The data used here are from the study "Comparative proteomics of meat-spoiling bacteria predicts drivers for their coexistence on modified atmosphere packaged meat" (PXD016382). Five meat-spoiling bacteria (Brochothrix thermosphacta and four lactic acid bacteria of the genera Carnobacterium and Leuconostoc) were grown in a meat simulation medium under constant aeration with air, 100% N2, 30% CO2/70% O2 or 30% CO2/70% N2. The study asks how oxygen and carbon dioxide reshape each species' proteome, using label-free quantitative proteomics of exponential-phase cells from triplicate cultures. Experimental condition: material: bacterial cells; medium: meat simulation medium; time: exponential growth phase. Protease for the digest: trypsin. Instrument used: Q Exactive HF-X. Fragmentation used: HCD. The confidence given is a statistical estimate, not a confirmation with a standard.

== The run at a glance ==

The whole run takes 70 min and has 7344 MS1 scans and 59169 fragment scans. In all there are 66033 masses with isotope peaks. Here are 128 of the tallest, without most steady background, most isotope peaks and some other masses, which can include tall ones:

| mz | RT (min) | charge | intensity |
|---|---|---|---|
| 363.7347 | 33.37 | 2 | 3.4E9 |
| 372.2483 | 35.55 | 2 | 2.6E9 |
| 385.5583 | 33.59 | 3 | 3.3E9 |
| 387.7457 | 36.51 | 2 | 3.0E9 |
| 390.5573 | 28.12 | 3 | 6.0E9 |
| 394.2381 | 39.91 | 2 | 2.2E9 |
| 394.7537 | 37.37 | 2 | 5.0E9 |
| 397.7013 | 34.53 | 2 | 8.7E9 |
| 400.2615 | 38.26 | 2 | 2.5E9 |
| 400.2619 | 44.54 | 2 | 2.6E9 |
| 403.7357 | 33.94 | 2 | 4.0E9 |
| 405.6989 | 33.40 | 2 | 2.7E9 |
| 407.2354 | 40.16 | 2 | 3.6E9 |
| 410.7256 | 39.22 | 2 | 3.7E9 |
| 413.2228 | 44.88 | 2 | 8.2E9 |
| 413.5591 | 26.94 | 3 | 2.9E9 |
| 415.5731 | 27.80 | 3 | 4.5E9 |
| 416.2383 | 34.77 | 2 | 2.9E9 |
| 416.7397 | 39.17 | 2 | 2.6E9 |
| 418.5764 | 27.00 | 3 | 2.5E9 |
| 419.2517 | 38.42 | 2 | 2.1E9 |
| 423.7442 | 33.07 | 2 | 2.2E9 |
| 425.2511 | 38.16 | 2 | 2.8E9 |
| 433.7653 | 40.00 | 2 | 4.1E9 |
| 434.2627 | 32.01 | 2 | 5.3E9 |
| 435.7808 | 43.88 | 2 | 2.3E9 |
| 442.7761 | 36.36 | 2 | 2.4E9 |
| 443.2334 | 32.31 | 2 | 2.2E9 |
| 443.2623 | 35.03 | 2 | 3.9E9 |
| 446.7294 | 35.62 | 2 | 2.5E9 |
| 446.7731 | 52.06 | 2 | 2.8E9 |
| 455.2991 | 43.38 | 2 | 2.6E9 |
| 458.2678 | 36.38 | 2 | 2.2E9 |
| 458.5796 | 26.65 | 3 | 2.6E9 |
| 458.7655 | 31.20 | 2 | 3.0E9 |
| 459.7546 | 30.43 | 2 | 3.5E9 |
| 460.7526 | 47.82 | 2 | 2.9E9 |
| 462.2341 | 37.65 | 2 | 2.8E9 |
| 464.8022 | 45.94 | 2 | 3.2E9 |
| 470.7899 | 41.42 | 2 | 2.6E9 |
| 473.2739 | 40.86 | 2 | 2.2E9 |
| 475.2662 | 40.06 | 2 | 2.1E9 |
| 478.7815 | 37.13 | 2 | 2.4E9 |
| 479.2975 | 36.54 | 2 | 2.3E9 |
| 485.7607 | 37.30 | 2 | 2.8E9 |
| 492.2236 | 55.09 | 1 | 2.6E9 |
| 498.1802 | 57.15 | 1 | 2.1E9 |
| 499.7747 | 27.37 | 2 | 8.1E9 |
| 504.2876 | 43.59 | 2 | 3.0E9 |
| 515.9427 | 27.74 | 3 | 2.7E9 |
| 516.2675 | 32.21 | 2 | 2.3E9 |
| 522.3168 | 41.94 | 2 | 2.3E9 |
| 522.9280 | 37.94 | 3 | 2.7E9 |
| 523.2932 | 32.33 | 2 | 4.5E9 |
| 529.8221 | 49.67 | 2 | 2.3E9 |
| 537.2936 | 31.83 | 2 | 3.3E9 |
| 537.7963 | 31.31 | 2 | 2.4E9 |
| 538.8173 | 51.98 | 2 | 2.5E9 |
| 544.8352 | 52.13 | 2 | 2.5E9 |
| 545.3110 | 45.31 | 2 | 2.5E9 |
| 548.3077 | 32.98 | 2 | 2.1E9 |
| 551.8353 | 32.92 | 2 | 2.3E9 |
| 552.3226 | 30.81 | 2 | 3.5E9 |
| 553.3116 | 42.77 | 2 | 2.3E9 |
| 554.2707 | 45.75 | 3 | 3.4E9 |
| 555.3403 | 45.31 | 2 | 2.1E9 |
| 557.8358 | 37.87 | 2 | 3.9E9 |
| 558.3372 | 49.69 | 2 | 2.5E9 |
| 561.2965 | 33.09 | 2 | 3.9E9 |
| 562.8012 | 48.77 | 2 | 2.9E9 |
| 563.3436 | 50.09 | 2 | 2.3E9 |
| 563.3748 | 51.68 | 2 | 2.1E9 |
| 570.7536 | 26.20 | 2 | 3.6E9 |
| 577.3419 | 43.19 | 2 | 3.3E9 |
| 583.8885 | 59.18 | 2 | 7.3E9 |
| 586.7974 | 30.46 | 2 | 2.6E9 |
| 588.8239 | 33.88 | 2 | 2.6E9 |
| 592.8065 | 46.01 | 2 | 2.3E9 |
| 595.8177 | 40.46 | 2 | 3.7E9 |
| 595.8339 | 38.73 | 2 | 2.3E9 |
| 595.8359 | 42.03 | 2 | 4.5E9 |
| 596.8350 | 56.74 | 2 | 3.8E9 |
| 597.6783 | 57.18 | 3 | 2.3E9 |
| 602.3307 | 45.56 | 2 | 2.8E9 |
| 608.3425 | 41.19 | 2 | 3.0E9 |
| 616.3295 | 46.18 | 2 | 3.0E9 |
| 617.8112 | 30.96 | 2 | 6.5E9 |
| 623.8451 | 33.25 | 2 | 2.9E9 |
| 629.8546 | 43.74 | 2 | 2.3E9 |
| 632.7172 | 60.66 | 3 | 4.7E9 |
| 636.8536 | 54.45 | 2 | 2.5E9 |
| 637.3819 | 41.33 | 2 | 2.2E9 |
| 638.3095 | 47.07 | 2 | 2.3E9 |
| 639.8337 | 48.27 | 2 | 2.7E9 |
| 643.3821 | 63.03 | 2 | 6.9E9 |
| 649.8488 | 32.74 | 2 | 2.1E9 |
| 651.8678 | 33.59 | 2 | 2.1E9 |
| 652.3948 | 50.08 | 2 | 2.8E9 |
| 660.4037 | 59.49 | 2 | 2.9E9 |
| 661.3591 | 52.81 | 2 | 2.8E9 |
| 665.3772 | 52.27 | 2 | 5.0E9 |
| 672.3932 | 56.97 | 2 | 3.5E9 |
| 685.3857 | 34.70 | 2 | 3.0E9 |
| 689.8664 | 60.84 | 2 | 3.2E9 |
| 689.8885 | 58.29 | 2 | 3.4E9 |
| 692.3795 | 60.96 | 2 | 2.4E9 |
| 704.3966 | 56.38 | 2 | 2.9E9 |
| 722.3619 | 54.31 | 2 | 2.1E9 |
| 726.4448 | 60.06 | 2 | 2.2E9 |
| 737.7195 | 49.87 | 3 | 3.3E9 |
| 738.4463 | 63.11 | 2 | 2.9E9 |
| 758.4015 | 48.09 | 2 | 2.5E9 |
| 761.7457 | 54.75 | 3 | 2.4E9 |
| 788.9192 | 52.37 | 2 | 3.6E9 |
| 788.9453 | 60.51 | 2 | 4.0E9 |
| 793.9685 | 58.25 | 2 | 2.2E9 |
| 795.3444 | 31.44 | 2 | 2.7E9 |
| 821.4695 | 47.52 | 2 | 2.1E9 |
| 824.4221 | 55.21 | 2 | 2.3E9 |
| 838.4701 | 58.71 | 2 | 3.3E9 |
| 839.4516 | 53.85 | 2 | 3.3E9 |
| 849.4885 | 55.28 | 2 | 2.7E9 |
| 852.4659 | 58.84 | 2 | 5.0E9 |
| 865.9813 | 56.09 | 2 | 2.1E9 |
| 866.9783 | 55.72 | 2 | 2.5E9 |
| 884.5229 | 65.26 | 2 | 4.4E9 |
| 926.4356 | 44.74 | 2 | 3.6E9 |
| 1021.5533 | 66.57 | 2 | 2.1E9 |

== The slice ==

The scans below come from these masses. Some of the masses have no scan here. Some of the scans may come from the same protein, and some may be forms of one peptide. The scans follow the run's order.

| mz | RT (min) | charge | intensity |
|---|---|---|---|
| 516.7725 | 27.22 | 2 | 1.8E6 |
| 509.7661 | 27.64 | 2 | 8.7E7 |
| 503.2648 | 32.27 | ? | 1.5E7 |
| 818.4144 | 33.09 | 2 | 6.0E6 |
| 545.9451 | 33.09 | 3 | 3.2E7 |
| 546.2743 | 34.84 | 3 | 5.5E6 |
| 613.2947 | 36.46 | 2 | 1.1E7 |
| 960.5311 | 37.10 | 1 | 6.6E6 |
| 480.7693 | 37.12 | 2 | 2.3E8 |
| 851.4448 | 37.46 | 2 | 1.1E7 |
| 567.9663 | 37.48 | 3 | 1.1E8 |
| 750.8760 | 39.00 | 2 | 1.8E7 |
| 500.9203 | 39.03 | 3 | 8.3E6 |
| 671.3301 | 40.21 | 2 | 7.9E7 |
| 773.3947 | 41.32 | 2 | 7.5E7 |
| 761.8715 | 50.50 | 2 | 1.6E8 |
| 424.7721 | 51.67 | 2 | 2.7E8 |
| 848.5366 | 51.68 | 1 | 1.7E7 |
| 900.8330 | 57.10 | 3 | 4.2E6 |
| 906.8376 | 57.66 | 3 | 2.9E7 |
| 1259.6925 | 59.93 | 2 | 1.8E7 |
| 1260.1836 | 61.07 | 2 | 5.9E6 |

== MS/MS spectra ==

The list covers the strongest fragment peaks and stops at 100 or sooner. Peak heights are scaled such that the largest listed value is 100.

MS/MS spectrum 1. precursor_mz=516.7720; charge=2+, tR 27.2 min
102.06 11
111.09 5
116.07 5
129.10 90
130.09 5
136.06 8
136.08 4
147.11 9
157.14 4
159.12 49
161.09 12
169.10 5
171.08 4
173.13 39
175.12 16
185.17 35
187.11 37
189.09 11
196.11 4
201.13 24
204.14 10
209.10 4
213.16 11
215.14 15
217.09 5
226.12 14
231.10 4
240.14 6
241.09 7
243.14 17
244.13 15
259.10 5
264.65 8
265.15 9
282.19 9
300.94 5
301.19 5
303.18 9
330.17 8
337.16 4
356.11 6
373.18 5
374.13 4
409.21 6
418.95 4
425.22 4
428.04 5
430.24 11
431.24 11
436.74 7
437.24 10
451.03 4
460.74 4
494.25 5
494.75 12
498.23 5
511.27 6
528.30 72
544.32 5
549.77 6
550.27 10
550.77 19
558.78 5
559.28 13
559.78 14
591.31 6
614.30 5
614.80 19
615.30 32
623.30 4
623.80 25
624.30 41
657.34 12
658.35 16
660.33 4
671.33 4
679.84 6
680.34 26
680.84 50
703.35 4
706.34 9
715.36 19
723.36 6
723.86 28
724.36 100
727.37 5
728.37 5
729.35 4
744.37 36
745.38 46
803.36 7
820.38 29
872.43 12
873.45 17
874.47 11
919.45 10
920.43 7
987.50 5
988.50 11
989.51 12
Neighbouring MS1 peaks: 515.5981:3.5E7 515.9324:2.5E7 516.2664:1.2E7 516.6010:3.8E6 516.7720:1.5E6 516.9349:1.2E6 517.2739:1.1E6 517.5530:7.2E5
Interpretation: IVNN(deam)ESEVK, probability 75%
Source protein: Pyruvate carboxylase (CNY62_02285, A0A1D2LTM3), if the peptide is right
Ion assignments:
102.06  imm E
129.10  y1-H2O
130.09  y1-NH3
147.11  y1
185.17  a2
213.16  b2
591.31  y5
706.34  y6
820.38  y7
919.45  y8

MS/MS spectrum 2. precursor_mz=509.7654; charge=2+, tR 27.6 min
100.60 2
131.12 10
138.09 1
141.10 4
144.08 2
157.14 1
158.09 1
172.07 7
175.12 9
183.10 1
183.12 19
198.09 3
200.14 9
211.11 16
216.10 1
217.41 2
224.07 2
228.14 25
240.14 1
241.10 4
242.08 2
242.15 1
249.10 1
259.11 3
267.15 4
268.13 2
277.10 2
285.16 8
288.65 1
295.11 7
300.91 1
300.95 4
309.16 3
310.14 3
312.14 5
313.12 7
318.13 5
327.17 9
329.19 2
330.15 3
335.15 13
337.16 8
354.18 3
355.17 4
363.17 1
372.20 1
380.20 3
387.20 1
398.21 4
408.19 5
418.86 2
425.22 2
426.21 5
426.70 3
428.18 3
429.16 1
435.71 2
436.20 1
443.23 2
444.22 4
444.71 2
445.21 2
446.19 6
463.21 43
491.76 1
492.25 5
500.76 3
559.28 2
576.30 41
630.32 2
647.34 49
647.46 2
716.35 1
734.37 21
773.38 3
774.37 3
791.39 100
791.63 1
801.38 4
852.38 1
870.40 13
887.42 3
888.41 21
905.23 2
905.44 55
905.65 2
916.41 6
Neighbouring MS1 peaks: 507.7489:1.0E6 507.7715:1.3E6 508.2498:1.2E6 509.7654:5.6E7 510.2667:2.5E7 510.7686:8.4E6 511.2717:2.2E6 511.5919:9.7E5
Interpretation: INGSAIQC(cam)R, probability 99%
Source protein: Pyruvate carboxylase (CNY62_02285, A0A1D2LTM3)
Ion assignments:
144.08  internal NG-CO
158.09  y1-NH3
172.07  internal NG
175.12  y1
198.09  internal GSA-H2O
200.14  a2
211.11  b2-NH3
216.10  internal GSA
228.14  b2
241.10  internal NGS-H2O
242.15  internal IQ
259.11  internal NGS
267.15  b3-H2O
268.13  b3-NH3
285.16  b3
288.65  y4++
318.13  y2-NH3
329.19  internal GSAI
330.15  internal NGSA
335.15  y2
354.18  b4-H2O
355.17  b4-NH3
372.20  b4
387.20  y7-H2O++
425.22  b5-H2O
426.21  b5-NH3
443.23  b5
444.22  y8-H2O++
444.71  y8-NH3++
445.21  y3-H2O
446.19  y3-NH3
463.21  y3
500.76  parent-H2O++
559.28  y4-NH3
576.30  y4
630.32  y5-NH3
647.34  y5
734.37  y6
773.38  y7-H2O
774.37  y7-NH3
791.39  y7
887.42  y8-H2O
888.41  y8-NH3
905.44  y8

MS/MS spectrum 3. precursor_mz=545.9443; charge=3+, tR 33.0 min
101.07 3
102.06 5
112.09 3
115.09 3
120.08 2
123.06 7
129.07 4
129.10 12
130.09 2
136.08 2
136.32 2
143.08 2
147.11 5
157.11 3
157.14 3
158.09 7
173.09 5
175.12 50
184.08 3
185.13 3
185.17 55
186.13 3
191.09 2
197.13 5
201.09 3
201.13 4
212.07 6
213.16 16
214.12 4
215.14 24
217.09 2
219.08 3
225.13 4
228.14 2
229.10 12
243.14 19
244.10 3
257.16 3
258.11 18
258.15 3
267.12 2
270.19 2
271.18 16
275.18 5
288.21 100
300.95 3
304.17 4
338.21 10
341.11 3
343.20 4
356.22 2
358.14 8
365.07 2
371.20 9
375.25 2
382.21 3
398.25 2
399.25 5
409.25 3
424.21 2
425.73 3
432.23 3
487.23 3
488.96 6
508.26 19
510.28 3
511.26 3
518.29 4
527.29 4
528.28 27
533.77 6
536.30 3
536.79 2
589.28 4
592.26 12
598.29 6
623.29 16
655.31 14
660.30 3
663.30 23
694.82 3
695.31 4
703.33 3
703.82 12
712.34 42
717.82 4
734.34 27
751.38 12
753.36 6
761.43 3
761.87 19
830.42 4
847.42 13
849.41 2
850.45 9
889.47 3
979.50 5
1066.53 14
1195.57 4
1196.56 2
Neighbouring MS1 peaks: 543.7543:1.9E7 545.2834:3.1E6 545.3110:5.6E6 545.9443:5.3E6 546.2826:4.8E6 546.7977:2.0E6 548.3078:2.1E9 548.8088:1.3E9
Interpretation: IVNNESEVKDGFER, probability 99%
Source protein: Pyruvate carboxylase (CNY62_02285, A0A1D2LTM3)
Ion assignments:
102.06  imm E
112.09  imm R-NH3
120.08  imm F
157.11  y1-H2O
158.09  y1-NH3
175.12  y1
185.17  a2
186.13  internal VN-CO
213.16  b2
214.12  internal VN
217.09  internal ES
229.10  internal NN
244.10  internal NE
304.17  y2
343.20  internal VKD
358.14  internal NNE
425.73  y7++
508.26  y4
533.77  y9++
589.28  y10-H2O++
598.29  y10++
623.29  y5
655.31  y11++
703.33  y12-H2O++
703.82  y12-NH3++
712.34  y12++
751.38  y6
753.36  y13-NH3++
761.87  y13++
850.45  y7
979.50  y8
1066.53  y9
1195.57  y10

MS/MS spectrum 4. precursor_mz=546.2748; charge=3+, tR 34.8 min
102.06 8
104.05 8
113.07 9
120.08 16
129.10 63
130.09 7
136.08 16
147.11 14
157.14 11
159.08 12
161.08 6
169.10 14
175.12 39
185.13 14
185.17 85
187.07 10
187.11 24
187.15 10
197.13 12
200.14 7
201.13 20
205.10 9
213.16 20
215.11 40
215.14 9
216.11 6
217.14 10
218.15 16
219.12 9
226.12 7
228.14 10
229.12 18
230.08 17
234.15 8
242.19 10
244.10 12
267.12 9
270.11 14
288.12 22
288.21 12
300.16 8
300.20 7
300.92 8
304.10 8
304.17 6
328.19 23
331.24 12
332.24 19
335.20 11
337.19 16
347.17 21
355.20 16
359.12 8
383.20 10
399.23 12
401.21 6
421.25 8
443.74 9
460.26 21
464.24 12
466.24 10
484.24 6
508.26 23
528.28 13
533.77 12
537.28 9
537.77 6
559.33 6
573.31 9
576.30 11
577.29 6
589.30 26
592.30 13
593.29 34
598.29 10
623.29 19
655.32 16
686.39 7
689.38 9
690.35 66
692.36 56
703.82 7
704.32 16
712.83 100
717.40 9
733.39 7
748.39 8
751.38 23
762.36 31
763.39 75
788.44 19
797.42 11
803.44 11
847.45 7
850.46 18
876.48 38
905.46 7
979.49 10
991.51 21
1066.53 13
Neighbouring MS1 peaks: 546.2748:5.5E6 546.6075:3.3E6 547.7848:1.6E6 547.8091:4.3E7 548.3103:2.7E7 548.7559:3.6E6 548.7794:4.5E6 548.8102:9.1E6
Relative to scan 3, the neutral mass is about 0.99 Da heavier. Shared peaks include that scan's y4, y5, y6, y7, y9, y9++, y10++ and y11++. Moved by the same mass, divided by the ion's charge: that scan's y12++ to 712.83, y13++ to 762.36.
Interpretation: IVN(deam)NESEVKDGFER, probability 98%
Source protein: Pyruvate carboxylase (CNY62_02285, A0A1D2LTM3)
Ion assignments:
102.06  imm E
120.08  imm F
175.12  y1
185.17  a2
213.16  b2
226.12  y3++
300.20  a3
304.17  y2
328.19  b3
359.12  internal N(deam)NE
508.26  y4
533.77  y9++
598.29  y10++
623.29  y5
655.32  y11++
703.82  y12-H2O++
704.32  y12-NH3++
712.83  y12++
751.38  y6
762.36  y13++
850.46  y7
1066.53  y9

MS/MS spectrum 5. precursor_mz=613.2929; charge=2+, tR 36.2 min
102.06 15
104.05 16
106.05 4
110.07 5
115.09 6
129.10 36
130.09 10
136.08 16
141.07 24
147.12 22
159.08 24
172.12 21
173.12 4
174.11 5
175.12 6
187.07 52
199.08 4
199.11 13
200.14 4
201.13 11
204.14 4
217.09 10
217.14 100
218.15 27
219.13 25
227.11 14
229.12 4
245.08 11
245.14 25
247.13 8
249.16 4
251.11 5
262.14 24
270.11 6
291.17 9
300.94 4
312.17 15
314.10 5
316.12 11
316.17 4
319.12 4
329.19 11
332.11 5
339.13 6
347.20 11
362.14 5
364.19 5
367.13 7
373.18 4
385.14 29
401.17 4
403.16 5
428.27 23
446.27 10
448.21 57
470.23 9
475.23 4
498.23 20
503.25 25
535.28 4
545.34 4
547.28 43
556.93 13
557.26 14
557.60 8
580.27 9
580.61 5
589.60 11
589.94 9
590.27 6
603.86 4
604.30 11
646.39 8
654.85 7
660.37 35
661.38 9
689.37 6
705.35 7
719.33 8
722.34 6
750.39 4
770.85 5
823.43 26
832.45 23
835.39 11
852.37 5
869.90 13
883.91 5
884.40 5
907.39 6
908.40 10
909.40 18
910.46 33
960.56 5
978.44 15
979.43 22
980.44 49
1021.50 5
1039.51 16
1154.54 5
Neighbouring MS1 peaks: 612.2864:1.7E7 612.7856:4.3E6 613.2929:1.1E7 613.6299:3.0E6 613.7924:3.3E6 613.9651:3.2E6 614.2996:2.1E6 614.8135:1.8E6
Interpretation: ADESYLVGEDK, probability 99%
Source protein: Pyruvate carboxylase (CNY62_02285, A0A1D2LTM3)
Ion assignments:
102.06  imm E
129.10  y1-H2O
130.09  y1-NH3
136.08  imm Y
147.12  y1
159.08  a2
187.07  b2
262.14  y2
314.10  internal DES-H2O
316.12  b3
332.11  internal DES
364.19  internal SYL
373.18  y3-H2O
385.14  b4-H2O
401.17  internal VGED
448.21  y4
547.28  y5
660.37  y6
823.43  y7
835.39  b8
910.46  y8
1021.50  y9-H2O
1039.51  y9
1154.54  y10
Likely interfering peptide: MIAGMDTPDSGK, charge 2, m/z 611.78; its peaks: y2 204.14, b2 245.14, y3 291.17, b3 316.17, y5 503.25, y7 719.33, y9 907.39, y10 978.44

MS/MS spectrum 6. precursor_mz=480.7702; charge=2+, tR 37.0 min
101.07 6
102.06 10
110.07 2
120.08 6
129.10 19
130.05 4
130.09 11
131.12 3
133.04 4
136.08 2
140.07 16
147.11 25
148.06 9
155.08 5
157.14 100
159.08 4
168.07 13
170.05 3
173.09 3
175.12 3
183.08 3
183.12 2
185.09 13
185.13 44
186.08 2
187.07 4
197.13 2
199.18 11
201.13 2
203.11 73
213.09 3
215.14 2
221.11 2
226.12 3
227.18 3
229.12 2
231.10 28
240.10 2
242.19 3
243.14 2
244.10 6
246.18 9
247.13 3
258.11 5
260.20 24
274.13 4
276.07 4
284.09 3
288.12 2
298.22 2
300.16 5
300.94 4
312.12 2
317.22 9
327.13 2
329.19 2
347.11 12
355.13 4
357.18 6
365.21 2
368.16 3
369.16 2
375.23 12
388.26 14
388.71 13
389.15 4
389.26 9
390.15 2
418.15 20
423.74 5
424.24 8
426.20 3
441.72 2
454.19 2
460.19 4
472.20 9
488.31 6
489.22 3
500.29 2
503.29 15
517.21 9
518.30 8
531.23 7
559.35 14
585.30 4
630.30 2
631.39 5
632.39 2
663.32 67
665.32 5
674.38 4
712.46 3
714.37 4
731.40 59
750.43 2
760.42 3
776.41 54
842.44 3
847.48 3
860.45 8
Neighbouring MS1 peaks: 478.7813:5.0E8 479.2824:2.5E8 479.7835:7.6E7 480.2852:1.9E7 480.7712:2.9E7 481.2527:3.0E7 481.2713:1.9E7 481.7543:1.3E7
Interpretation: ALIC(cam)DAAVK, probability 99%
Source protein: Pyruvate carboxylase (CNY62_02285, A0A1D2LTM3)
Ion assignments:
129.10  y1-H2O
130.09  y1-NH3
133.04  imm C(cam)
147.11  y1
157.14  a2
185.13  b2
246.18  y2
258.11  internal DAA
298.22  b3
317.22  y3
347.11  internal C(cam)DA
357.18  internal DAAV
388.26  y4
388.71  y7++
389.15  internal IC(cam)D
418.15  internal C(cam)DAA
503.29  y5
663.32  y6
776.41  y7

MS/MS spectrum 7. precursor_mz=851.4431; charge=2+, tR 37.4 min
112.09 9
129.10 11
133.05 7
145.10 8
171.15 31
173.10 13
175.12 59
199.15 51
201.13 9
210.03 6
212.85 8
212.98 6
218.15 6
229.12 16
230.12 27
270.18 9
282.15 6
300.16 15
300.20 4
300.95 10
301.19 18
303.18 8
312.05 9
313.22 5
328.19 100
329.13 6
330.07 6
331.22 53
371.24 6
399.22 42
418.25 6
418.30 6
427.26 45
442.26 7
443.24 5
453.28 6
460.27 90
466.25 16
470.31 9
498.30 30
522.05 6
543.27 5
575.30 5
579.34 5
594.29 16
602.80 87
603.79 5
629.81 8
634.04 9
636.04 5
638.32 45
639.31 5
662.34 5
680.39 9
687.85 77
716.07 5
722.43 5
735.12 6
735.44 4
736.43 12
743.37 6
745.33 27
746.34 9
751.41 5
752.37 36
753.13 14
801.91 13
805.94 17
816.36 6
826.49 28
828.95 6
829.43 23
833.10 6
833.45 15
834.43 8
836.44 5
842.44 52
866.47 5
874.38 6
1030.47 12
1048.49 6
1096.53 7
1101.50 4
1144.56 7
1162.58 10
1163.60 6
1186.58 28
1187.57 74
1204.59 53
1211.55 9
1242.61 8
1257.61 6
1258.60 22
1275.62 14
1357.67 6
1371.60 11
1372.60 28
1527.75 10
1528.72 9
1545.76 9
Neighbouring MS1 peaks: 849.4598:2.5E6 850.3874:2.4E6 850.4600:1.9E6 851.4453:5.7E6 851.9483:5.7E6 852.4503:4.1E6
Interpretation: VVEVAPC(cam)ATLSDERR, probability 99%
Source protein: Pyruvate carboxylase (CNY62_02285, A0A1D2LTM3)
Ion assignments:
112.09  imm R-NH3
133.05  imm C(cam)
145.10  internal AT-CO
171.15  a2
173.10  internal AT
175.12  y1
199.15  b2
201.13  internal LS
229.12  internal VE
282.15  internal EVA-H2O
300.16  internal EVA
300.20  a3
313.22  y2-H2O
328.19  b3
329.13  internal APC(cam)
331.22  y2
427.26  b4
442.26  y3-H2O
443.24  y3-NH3
460.27  y3
470.31  a5
498.30  b5
543.27  internal PC(cam)ATL
575.30  y4
594.29  y10-NH3++
602.80  y10++
629.81  y11-NH3++
638.32  y11++
662.34  y5
687.85  y12++
743.37  y13-H2O++
752.37  y13++
801.91  y14++
842.44  parent-H2O++
1186.58  y10-H2O
1187.57  y10-NH3
1204.59  y10
1257.61  y11-H2O
1258.60  y11-NH3
1275.62  y11
1357.67  y12-NH3

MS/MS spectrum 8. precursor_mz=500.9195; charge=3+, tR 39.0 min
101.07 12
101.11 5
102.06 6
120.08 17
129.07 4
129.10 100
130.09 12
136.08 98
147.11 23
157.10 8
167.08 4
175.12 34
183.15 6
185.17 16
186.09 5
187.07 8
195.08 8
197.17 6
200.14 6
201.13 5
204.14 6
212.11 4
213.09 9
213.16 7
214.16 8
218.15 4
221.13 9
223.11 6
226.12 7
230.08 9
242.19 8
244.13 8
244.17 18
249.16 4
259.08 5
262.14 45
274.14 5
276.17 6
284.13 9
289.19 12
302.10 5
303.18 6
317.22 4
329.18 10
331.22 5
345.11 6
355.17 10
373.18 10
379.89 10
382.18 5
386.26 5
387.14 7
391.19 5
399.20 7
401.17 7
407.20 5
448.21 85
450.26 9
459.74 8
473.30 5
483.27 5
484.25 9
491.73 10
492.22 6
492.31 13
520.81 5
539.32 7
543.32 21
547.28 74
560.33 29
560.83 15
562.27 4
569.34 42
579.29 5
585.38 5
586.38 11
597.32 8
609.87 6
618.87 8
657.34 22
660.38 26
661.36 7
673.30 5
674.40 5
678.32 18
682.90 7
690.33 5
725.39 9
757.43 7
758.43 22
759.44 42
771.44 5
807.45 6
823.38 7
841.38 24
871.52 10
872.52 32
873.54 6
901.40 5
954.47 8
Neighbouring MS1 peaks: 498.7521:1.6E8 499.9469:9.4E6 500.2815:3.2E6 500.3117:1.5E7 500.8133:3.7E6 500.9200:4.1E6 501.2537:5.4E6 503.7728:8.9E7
Compared with scan 5, the neutral mass is about 275.17 Da heavier. The peaks in common include that scan's y1, y2, y4 and y5.
Interpretation: FKADESYLVGEDK, probability 99%
Source protein: Pyruvate carboxylase (CNY62_02285, A0A1D2LTM3)
Ion assignments:
101.11  imm K
102.06  imm E
120.08  imm F
129.10  y1-H2O
130.09  y1-NH3
136.08  imm Y
147.11  y1
223.11  b4-NH3++
244.13  y2-H2O
262.14  y2
274.14  y5++
276.17  b2
302.10  internal GED
373.18  y3-H2O
391.19  y3
401.17  internal VGED
448.21  y4
547.28  y5
678.32  b6
841.38  b7
954.47  b8

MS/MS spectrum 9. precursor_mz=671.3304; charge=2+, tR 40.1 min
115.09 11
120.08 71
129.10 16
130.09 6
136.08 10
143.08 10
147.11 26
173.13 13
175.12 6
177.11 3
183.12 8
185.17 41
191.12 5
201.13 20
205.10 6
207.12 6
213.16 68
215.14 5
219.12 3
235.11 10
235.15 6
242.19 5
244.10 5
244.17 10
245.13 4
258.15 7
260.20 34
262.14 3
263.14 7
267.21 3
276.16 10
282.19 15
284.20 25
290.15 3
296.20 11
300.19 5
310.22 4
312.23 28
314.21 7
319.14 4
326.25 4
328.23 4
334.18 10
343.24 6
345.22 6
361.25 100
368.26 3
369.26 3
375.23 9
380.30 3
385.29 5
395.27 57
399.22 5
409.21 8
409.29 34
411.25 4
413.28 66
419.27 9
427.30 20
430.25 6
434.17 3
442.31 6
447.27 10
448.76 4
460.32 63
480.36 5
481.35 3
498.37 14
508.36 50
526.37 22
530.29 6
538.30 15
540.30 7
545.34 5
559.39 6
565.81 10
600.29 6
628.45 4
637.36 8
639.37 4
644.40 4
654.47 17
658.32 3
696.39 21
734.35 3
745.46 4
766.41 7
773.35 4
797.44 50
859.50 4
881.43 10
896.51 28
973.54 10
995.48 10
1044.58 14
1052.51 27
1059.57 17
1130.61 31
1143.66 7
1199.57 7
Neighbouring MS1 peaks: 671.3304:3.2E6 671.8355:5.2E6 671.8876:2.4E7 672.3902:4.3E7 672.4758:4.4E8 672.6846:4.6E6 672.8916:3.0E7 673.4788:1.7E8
Interpretation: AAFGNDEVYVEK, probability 99%
Source protein: Pyruvate carboxylase (CNY62_02285, A0A1D2LTM3)
Ion assignments:
115.09  a2
120.08  imm F
129.10  y1-H2O
130.09  y1-NH3
136.08  imm Y
143.08  b2
147.11  y1
258.15  y2-H2O
276.16  y2
290.15  b3
375.23  y3
538.30  y4
600.29  y10++
637.36  y5
766.41  y6
881.43  y7
995.48  y8
1052.51  y9
1199.57  y10

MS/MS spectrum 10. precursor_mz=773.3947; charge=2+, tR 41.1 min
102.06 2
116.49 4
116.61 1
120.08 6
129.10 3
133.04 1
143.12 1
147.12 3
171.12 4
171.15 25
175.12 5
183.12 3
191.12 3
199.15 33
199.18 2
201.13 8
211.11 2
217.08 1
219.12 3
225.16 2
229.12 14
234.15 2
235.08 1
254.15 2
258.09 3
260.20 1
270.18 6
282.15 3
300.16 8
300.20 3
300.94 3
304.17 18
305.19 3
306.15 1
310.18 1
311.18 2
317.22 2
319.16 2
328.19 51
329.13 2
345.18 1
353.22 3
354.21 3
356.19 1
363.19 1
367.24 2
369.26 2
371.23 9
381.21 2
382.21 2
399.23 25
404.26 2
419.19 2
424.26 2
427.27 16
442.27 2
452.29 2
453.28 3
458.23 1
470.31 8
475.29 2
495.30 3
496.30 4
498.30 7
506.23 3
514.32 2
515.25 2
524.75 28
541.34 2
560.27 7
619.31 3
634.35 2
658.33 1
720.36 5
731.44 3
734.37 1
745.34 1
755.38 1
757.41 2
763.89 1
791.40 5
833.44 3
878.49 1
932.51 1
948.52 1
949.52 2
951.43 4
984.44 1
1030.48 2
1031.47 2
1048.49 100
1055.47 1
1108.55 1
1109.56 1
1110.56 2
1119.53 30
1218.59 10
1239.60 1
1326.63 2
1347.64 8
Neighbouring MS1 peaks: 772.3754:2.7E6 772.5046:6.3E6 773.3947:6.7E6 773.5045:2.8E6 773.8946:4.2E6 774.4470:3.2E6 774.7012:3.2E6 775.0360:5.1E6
Compared with scan 7, this peptide measures about 156.10 Da lighter. Shared peaks include scan 7's b2, b3, b4, b5 and y1. Moved by the same mass, divided by the ion's charge: that scan's y3 to 304.17 (y2 here), y4 to 419.19 (y3 here), y10 to 1048.49 (y9 here), y10++ to 524.75 (y9++ here), y11 to 1119.53 (y10 here).
Interpretation: VVEVAPC(cam)ATLSDER, probability 99%
Source protein: Pyruvate carboxylase (CNY62_02285, A0A1D2LTM3)
Ion assignments:
102.06  imm E
133.04  imm C(cam)
143.12  internal VA-CO
171.12  internal VA
171.15  a2
175.12  y1
183.12  internal LS-H2O
199.15  b2
201.13  internal LS
211.11  internal VE-H2O
229.12  internal VE
258.09  internal PC(cam)
282.15  internal EVA-H2O
300.16  internal EVA
300.20  a3
304.17  y2
310.18  b3-H2O
328.19  b3
329.13  internal APC(cam)
419.19  y3
427.27  b4
470.31  a5
498.30  b5
506.23  y4
524.75  y9++
560.27  y10++
619.31  y5
720.36  y6
755.38  b7
791.40  y7
951.43  y8
1030.48  y9-H2O
1031.47  y9-NH3
1048.49  y9
1119.53  y10
1218.59  y11
1347.64  y12

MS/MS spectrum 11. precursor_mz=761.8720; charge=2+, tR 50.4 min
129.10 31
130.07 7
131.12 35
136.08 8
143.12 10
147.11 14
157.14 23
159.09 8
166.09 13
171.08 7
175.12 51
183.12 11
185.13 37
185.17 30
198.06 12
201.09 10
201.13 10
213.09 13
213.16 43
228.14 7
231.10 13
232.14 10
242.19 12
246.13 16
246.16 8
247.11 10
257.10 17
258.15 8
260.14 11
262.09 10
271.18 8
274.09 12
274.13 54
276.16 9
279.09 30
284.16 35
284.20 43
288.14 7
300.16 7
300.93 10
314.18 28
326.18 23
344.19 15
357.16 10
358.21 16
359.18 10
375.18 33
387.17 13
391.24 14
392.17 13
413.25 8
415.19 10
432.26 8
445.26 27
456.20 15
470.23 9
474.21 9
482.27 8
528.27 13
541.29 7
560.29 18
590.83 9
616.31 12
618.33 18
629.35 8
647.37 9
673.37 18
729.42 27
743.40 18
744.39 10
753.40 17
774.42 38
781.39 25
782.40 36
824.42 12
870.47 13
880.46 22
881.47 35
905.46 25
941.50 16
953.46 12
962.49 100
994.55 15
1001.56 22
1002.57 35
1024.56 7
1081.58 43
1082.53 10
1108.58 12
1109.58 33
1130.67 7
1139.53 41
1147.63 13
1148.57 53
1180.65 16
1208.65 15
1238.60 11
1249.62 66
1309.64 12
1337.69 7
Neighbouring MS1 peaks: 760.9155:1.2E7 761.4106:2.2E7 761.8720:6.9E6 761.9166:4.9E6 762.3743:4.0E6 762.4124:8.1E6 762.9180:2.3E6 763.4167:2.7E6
Interpretation: IC(cam)TWGMTLDQAAR, probability 99%
Source protein: Pyruvate carboxylase (CNY62_02285, A0A1D2LTM3)
Ion assignments:
159.09  imm W
175.12  y1
246.13  a2
246.16  y2
274.13  b2
357.16  b3-H2O
375.18  b3
445.26  y4
560.29  y5
616.31  y11-H2O++
673.37  y6
774.42  y7
905.46  y8
962.49  y9
1148.57  y10
1249.62  y11
Likely interfering peptide: IAEVDIVYGEGISR, charge 2, m/z 760.92; its peaks: b2 185.13, b3 314.18, y4 432.26, b5 528.27, y6 618.33, y7 781.39, y8 880.46, y10 1108.58

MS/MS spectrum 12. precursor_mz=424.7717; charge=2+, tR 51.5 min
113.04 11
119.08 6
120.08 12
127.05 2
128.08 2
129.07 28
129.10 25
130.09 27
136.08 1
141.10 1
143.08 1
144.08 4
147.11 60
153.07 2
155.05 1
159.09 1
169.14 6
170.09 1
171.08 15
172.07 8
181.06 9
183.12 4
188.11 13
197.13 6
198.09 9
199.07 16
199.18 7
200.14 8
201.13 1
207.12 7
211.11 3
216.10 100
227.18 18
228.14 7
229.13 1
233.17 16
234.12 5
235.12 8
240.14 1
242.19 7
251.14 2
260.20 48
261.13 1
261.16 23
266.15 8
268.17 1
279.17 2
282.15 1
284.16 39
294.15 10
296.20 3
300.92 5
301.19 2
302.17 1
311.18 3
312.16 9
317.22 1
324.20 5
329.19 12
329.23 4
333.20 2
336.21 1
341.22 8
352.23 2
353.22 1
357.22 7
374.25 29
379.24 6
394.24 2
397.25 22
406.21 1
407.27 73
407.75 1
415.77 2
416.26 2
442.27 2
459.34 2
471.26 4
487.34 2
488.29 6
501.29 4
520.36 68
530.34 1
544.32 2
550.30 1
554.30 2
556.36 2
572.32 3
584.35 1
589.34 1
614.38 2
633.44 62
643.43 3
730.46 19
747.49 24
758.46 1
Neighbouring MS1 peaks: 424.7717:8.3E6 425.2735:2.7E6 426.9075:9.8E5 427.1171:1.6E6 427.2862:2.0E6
Interpretation: TNILFLK, probability 99%
Source protein: Pyruvate carboxylase (CNY62_02285, A0A1D2LTM3)
Ion assignments:
120.08  imm F
129.10  y1-H2O
130.09  y1-NH3
147.11  y1
188.11  a2
198.09  b2-H2O
199.07  b2-NH3
199.18  internal IL-CO
200.14  internal NI-CO
216.10  b2
227.18  internal IL
228.14  internal NI
233.17  internal LF-CO
242.19  y2-H2O
260.20  y2
261.16  internal LF
301.19  a3
311.18  b3-H2O
312.16  b3-NH3
317.22  y5++
329.19  b3
341.22  internal NIL
374.25  y6++
407.27  y3
415.77  parent-H2O++
416.26  parent-NH3++
442.27  b4
487.34  internal ILFL
488.29  internal NILF
520.36  y4
572.32  b5-NH3
589.34  b5
633.44  y5
730.46  y6-NH3
747.49  y6

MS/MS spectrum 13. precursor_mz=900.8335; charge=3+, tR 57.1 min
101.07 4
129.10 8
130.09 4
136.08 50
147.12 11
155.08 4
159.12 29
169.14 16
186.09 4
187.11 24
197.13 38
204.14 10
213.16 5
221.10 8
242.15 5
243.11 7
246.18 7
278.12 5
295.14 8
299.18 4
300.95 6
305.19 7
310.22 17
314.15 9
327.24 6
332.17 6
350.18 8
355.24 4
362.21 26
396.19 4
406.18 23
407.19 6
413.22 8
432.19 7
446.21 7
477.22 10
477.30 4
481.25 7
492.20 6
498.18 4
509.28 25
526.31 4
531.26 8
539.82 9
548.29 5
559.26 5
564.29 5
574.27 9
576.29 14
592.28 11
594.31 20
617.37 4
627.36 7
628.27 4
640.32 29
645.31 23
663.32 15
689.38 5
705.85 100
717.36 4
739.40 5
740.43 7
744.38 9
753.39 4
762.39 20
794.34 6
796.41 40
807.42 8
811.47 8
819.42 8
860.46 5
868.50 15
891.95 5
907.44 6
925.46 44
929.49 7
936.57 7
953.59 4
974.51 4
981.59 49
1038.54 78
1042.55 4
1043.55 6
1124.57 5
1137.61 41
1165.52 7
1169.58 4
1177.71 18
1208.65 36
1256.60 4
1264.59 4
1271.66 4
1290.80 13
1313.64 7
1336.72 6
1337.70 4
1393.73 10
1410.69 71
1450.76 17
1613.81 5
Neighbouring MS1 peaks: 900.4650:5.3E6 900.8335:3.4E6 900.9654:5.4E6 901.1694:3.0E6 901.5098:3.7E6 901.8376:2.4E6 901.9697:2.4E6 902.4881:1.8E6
Interpretation: AKEQAVLAGIPVIPGSN(-nh3)GPVSDLEEVK, probability 70%
Source protein: Pyruvate carboxylase (CNY62_02285, A0A1D2LTM3), if the peptide is right
Ion assignments:
101.07  imm Q
129.10  y1-H2O
130.09  y1-NH3
147.12  y1
242.15  internal LAG
246.18  y2
299.18  internal QAV
310.22  internal IPV
355.24  internal AVLA
362.21  b7-NH3++
539.82  b11++
576.29  y11-H2O++
627.36  b6
705.85  y14++
753.39  y15-H2O++
762.39  y15++
811.47  b8
819.42  y7
860.46  y17++
868.50  b9
953.59  a10
981.59  b10
1169.58  y11
1177.71  b12
1290.80  b13
1313.64  y13
1410.69  y14

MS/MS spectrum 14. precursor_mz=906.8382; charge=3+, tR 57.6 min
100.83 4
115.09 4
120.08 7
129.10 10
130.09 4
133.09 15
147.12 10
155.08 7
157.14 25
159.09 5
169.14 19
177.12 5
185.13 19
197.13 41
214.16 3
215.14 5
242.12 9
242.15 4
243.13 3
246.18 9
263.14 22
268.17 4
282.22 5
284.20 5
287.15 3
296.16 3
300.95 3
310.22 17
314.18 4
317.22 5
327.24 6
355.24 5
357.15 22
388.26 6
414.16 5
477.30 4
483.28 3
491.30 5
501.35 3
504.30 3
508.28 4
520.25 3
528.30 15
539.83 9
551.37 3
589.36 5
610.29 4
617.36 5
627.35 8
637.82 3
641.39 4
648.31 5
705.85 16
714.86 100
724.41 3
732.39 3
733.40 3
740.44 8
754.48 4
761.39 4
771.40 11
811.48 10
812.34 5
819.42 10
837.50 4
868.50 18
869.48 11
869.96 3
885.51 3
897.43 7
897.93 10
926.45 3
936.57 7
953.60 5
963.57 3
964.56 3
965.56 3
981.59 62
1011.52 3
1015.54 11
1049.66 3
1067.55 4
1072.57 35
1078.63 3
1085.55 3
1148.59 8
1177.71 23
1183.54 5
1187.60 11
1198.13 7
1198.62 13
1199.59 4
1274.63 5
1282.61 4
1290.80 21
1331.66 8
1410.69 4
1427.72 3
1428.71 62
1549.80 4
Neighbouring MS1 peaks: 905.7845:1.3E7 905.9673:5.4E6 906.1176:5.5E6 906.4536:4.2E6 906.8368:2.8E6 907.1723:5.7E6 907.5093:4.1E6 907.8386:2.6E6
Interpretation: AKEQAVLAGIPVIPGSN(deam)GPVSDLEEVK, probability 99%
Source protein: Pyruvate carboxylase (CNY62_02285, A0A1D2LTM3)
Ion assignments:
129.10  y1-H2O
130.09  y1-NH3
147.12  y1
155.08  internal PG
157.14  internal LA-CO
169.14  internal PV-CO
185.13  internal LA
197.13  internal PV
242.12  internal PGS
242.15  internal LAG
246.18  y2
268.17  internal GIP
310.22  internal IPV
355.24  internal AVLA
357.15  internal PGSN(deam)
414.16  internal PGSN(deam)G
491.30  b10++
508.28  y9++
539.83  b11++
589.36  b12++
617.36  y5
627.35  b6
637.82  y12++
705.85  y14-H2O++
714.86  y14++
732.39  y6
740.44  b7
771.40  y15++
811.48  b8
819.42  y7
868.50  b9
953.60  a10
963.57  b10-H2O
964.56  b10-NH3
981.59  b10
1015.54  y9
1072.57  y10
1078.63  b11
1177.71  b12
1187.60  y11
1274.63  y12
1290.80  b13
1331.66  y13
1410.69  y14-H2O
1428.71  y14

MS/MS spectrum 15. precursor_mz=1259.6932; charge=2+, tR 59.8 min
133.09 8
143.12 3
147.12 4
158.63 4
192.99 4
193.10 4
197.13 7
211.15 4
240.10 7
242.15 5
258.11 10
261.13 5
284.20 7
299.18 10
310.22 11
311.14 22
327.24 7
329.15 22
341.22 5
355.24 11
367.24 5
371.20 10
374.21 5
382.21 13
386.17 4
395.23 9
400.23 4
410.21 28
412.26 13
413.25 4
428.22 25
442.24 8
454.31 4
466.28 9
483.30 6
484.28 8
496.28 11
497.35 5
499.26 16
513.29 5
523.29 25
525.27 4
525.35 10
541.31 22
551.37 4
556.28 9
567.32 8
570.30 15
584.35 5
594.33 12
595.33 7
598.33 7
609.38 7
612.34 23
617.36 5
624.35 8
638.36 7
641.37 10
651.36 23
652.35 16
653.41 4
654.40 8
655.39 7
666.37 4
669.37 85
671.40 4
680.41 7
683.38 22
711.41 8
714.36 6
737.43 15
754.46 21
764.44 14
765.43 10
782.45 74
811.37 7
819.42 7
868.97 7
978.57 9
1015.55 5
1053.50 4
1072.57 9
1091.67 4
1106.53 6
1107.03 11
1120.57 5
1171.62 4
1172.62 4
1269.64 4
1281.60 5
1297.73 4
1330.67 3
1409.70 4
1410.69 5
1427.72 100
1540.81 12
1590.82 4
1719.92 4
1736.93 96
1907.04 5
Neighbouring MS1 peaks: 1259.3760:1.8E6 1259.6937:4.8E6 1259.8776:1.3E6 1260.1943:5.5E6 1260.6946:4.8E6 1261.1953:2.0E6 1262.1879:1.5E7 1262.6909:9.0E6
Compared with scan 14, this peptide measures about 200.12 Da lighter. The peaks in common include scan 14's y1, y5, y7, y9 and y10.
Interpretation: EQAVLAGIPVIPGSNGPVSDLEEVK, probability 99%
Source protein: Pyruvate carboxylase (CNY62_02285, A0A1D2LTM3)
Ion assignments:
147.12  y1
197.13  internal PV
211.15  internal IP
240.10  b2-H2O
242.15  internal LAG
258.11  b2
284.20  internal AVL
299.18  internal QAV
310.22  internal IPV
311.14  b3-H2O
329.15  b3
341.22  internal VLAG
355.24  internal AVLA
367.24  internal GIPV
410.21  b4-H2O
412.26  internal QAVL
428.22  b4
523.29  b5-H2O
541.31  b5
584.35  a6
594.33  b6-H2O
612.34  b6
617.36  y5
641.37  a7
651.36  b7-H2O
669.37  b7
714.36  y14++
754.46  a8
764.44  b8-H2O
782.45  b8
819.42  y7
868.97  y17++
978.57  b10
1015.55  y9
1072.57  y10
1091.67  b11
1330.67  y13
1409.70  y14-H2O
1410.69  y14-NH3
1427.72  y14
1540.81  y15
1719.92  y17-NH3
1736.93  y17
1907.04  y19

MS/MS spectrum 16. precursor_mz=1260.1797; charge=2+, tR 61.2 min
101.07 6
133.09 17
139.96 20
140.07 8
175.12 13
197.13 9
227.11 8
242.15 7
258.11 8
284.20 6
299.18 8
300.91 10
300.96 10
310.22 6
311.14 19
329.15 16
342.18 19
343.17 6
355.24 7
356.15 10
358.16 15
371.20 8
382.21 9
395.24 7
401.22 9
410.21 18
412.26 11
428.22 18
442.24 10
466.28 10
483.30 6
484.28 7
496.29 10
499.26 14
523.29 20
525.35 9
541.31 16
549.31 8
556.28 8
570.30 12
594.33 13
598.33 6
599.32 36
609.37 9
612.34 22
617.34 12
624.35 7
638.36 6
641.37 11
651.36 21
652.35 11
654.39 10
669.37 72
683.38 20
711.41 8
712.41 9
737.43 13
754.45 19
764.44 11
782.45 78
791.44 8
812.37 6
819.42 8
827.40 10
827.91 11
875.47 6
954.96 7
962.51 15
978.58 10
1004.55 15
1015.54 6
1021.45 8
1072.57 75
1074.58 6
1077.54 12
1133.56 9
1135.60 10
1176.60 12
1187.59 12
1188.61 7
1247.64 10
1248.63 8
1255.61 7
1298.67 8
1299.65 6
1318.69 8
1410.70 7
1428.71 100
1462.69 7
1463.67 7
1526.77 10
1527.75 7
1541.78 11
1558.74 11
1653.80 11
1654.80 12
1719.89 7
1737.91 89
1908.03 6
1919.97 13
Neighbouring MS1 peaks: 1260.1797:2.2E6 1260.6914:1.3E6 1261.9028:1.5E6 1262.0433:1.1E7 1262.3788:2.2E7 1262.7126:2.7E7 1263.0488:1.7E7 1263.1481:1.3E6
Relative to scan 15, the neutral mass is about 0.97 Da heavier. The peaks in common include scan 15's b5, b6, b7, b8, b10, y7, y9 and y10. Shifted by that mass: scan 15's y14 to 1428.71, y15 to 1541.78, y17 to 1737.91, y19 to 1908.03.
Interpretation: EQAVLAGIPVIPGSN(deam)GPVSDLEEVK, probability 99%
Source protein: Pyruvate carboxylase (CNY62_02285, A0A1D2LTM3)
Ion assignments:
101.07  imm Q
197.13  internal PV
242.15  internal LAG
258.11  b2
284.20  internal AVL
299.18  internal QAV
310.22  internal IPV
311.14  b3-H2O
329.15  b3
355.24  internal AVLA
358.16  internal DLE
410.21  b4-H2O
412.26  internal QAVL
428.22  b4
523.29  b5-H2O
541.31  b5
594.33  b6-H2O
612.34  b6
641.37  a7
651.36  b7-H2O
669.37  b7
754.45  a8
764.44  b8-H2O
782.45  b8
819.42  y7
978.58  b10
1015.54  y9
1072.57  y10
1187.59  y11
1410.70  y14-H2O
1428.71  y14
1541.78  y15
1719.89  y17-H2O
1737.91  y17
1908.03  y19

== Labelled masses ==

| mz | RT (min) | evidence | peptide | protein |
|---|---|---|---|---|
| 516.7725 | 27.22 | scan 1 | IVNN(deam)ESEVK (uncertain) | Pyruvate carboxylase (A0A1D2LTM3), if the peptide is right |
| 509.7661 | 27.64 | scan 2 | INGSAIQC(cam)R | Pyruvate carboxylase (A0A1D2LTM3) |
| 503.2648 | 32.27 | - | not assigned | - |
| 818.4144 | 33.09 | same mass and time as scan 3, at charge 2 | IVNNESEVKDGFER | Pyruvate carboxylase (A0A1D2LTM3) |
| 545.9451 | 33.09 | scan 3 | IVNNESEVKDGFER | Pyruvate carboxylase (A0A1D2LTM3) |
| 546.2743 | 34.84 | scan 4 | IVN(deam)NESEVKDGFER | Pyruvate carboxylase (A0A1D2LTM3) |
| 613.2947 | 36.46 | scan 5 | ADESYLVGEDK | Pyruvate carboxylase (A0A1D2LTM3) |
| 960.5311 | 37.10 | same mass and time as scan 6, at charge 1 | ALIC(cam)DAAVK | Pyruvate carboxylase (A0A1D2LTM3) |
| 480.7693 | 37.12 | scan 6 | ALIC(cam)DAAVK | Pyruvate carboxylase (A0A1D2LTM3) |
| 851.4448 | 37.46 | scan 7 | VVEVAPC(cam)ATLSDERR | Pyruvate carboxylase (A0A1D2LTM3) |
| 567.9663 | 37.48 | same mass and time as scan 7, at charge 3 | VVEVAPC(cam)ATLSDERR | Pyruvate carboxylase (A0A1D2LTM3) |
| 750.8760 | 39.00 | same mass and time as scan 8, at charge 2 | FKADESYLVGEDK | Pyruvate carboxylase (A0A1D2LTM3) |
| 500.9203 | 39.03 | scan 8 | FKADESYLVGEDK | Pyruvate carboxylase (A0A1D2LTM3) |
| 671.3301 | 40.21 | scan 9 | AAFGNDEVYVEK | Pyruvate carboxylase (A0A1D2LTM3) |
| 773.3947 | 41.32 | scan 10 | VVEVAPC(cam)ATLSDER | Pyruvate carboxylase (A0A1D2LTM3) |
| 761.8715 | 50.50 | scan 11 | IC(cam)TWGMTLDQAAR | Pyruvate carboxylase (A0A1D2LTM3) |
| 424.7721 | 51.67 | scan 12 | TNILFLK | Pyruvate carboxylase (A0A1D2LTM3) |
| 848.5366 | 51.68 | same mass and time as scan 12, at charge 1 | TNILFLK | Pyruvate carboxylase (A0A1D2LTM3) |
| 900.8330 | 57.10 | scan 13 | AKEQAVLAGIPVIPGSN(-nh3)GPVSDLEEVK (uncertain) | Pyruvate carboxylase (A0A1D2LTM3), if the peptide is right |
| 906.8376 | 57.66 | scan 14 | AKEQAVLAGIPVIPGSN(deam)GPVSDLEEVK | Pyruvate carboxylase (A0A1D2LTM3) |
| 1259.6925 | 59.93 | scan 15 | EQAVLAGIPVIPGSNGPVSDLEEVK | Pyruvate carboxylase (A0A1D2LTM3) |
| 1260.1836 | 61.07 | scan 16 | EQAVLAGIPVIPGSN(deam)GPVSDLEEVK | Pyruvate carboxylase (A0A1D2LTM3) |

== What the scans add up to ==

- Scans 2, 3, 4, 5, 6, 7, 8, 9, 10, 11, 12, 14, 15 and 16: 12 peptides of Pyruvate carboxylase (CNY62_02285, A0A1D2LTM3). These scans cover residues 45-57, 122-148, 173-186, 193-204, 241-264, 338-346, 398-410 and 426-432 of its 1144 residues. Scans 1 and 13 may belong here too.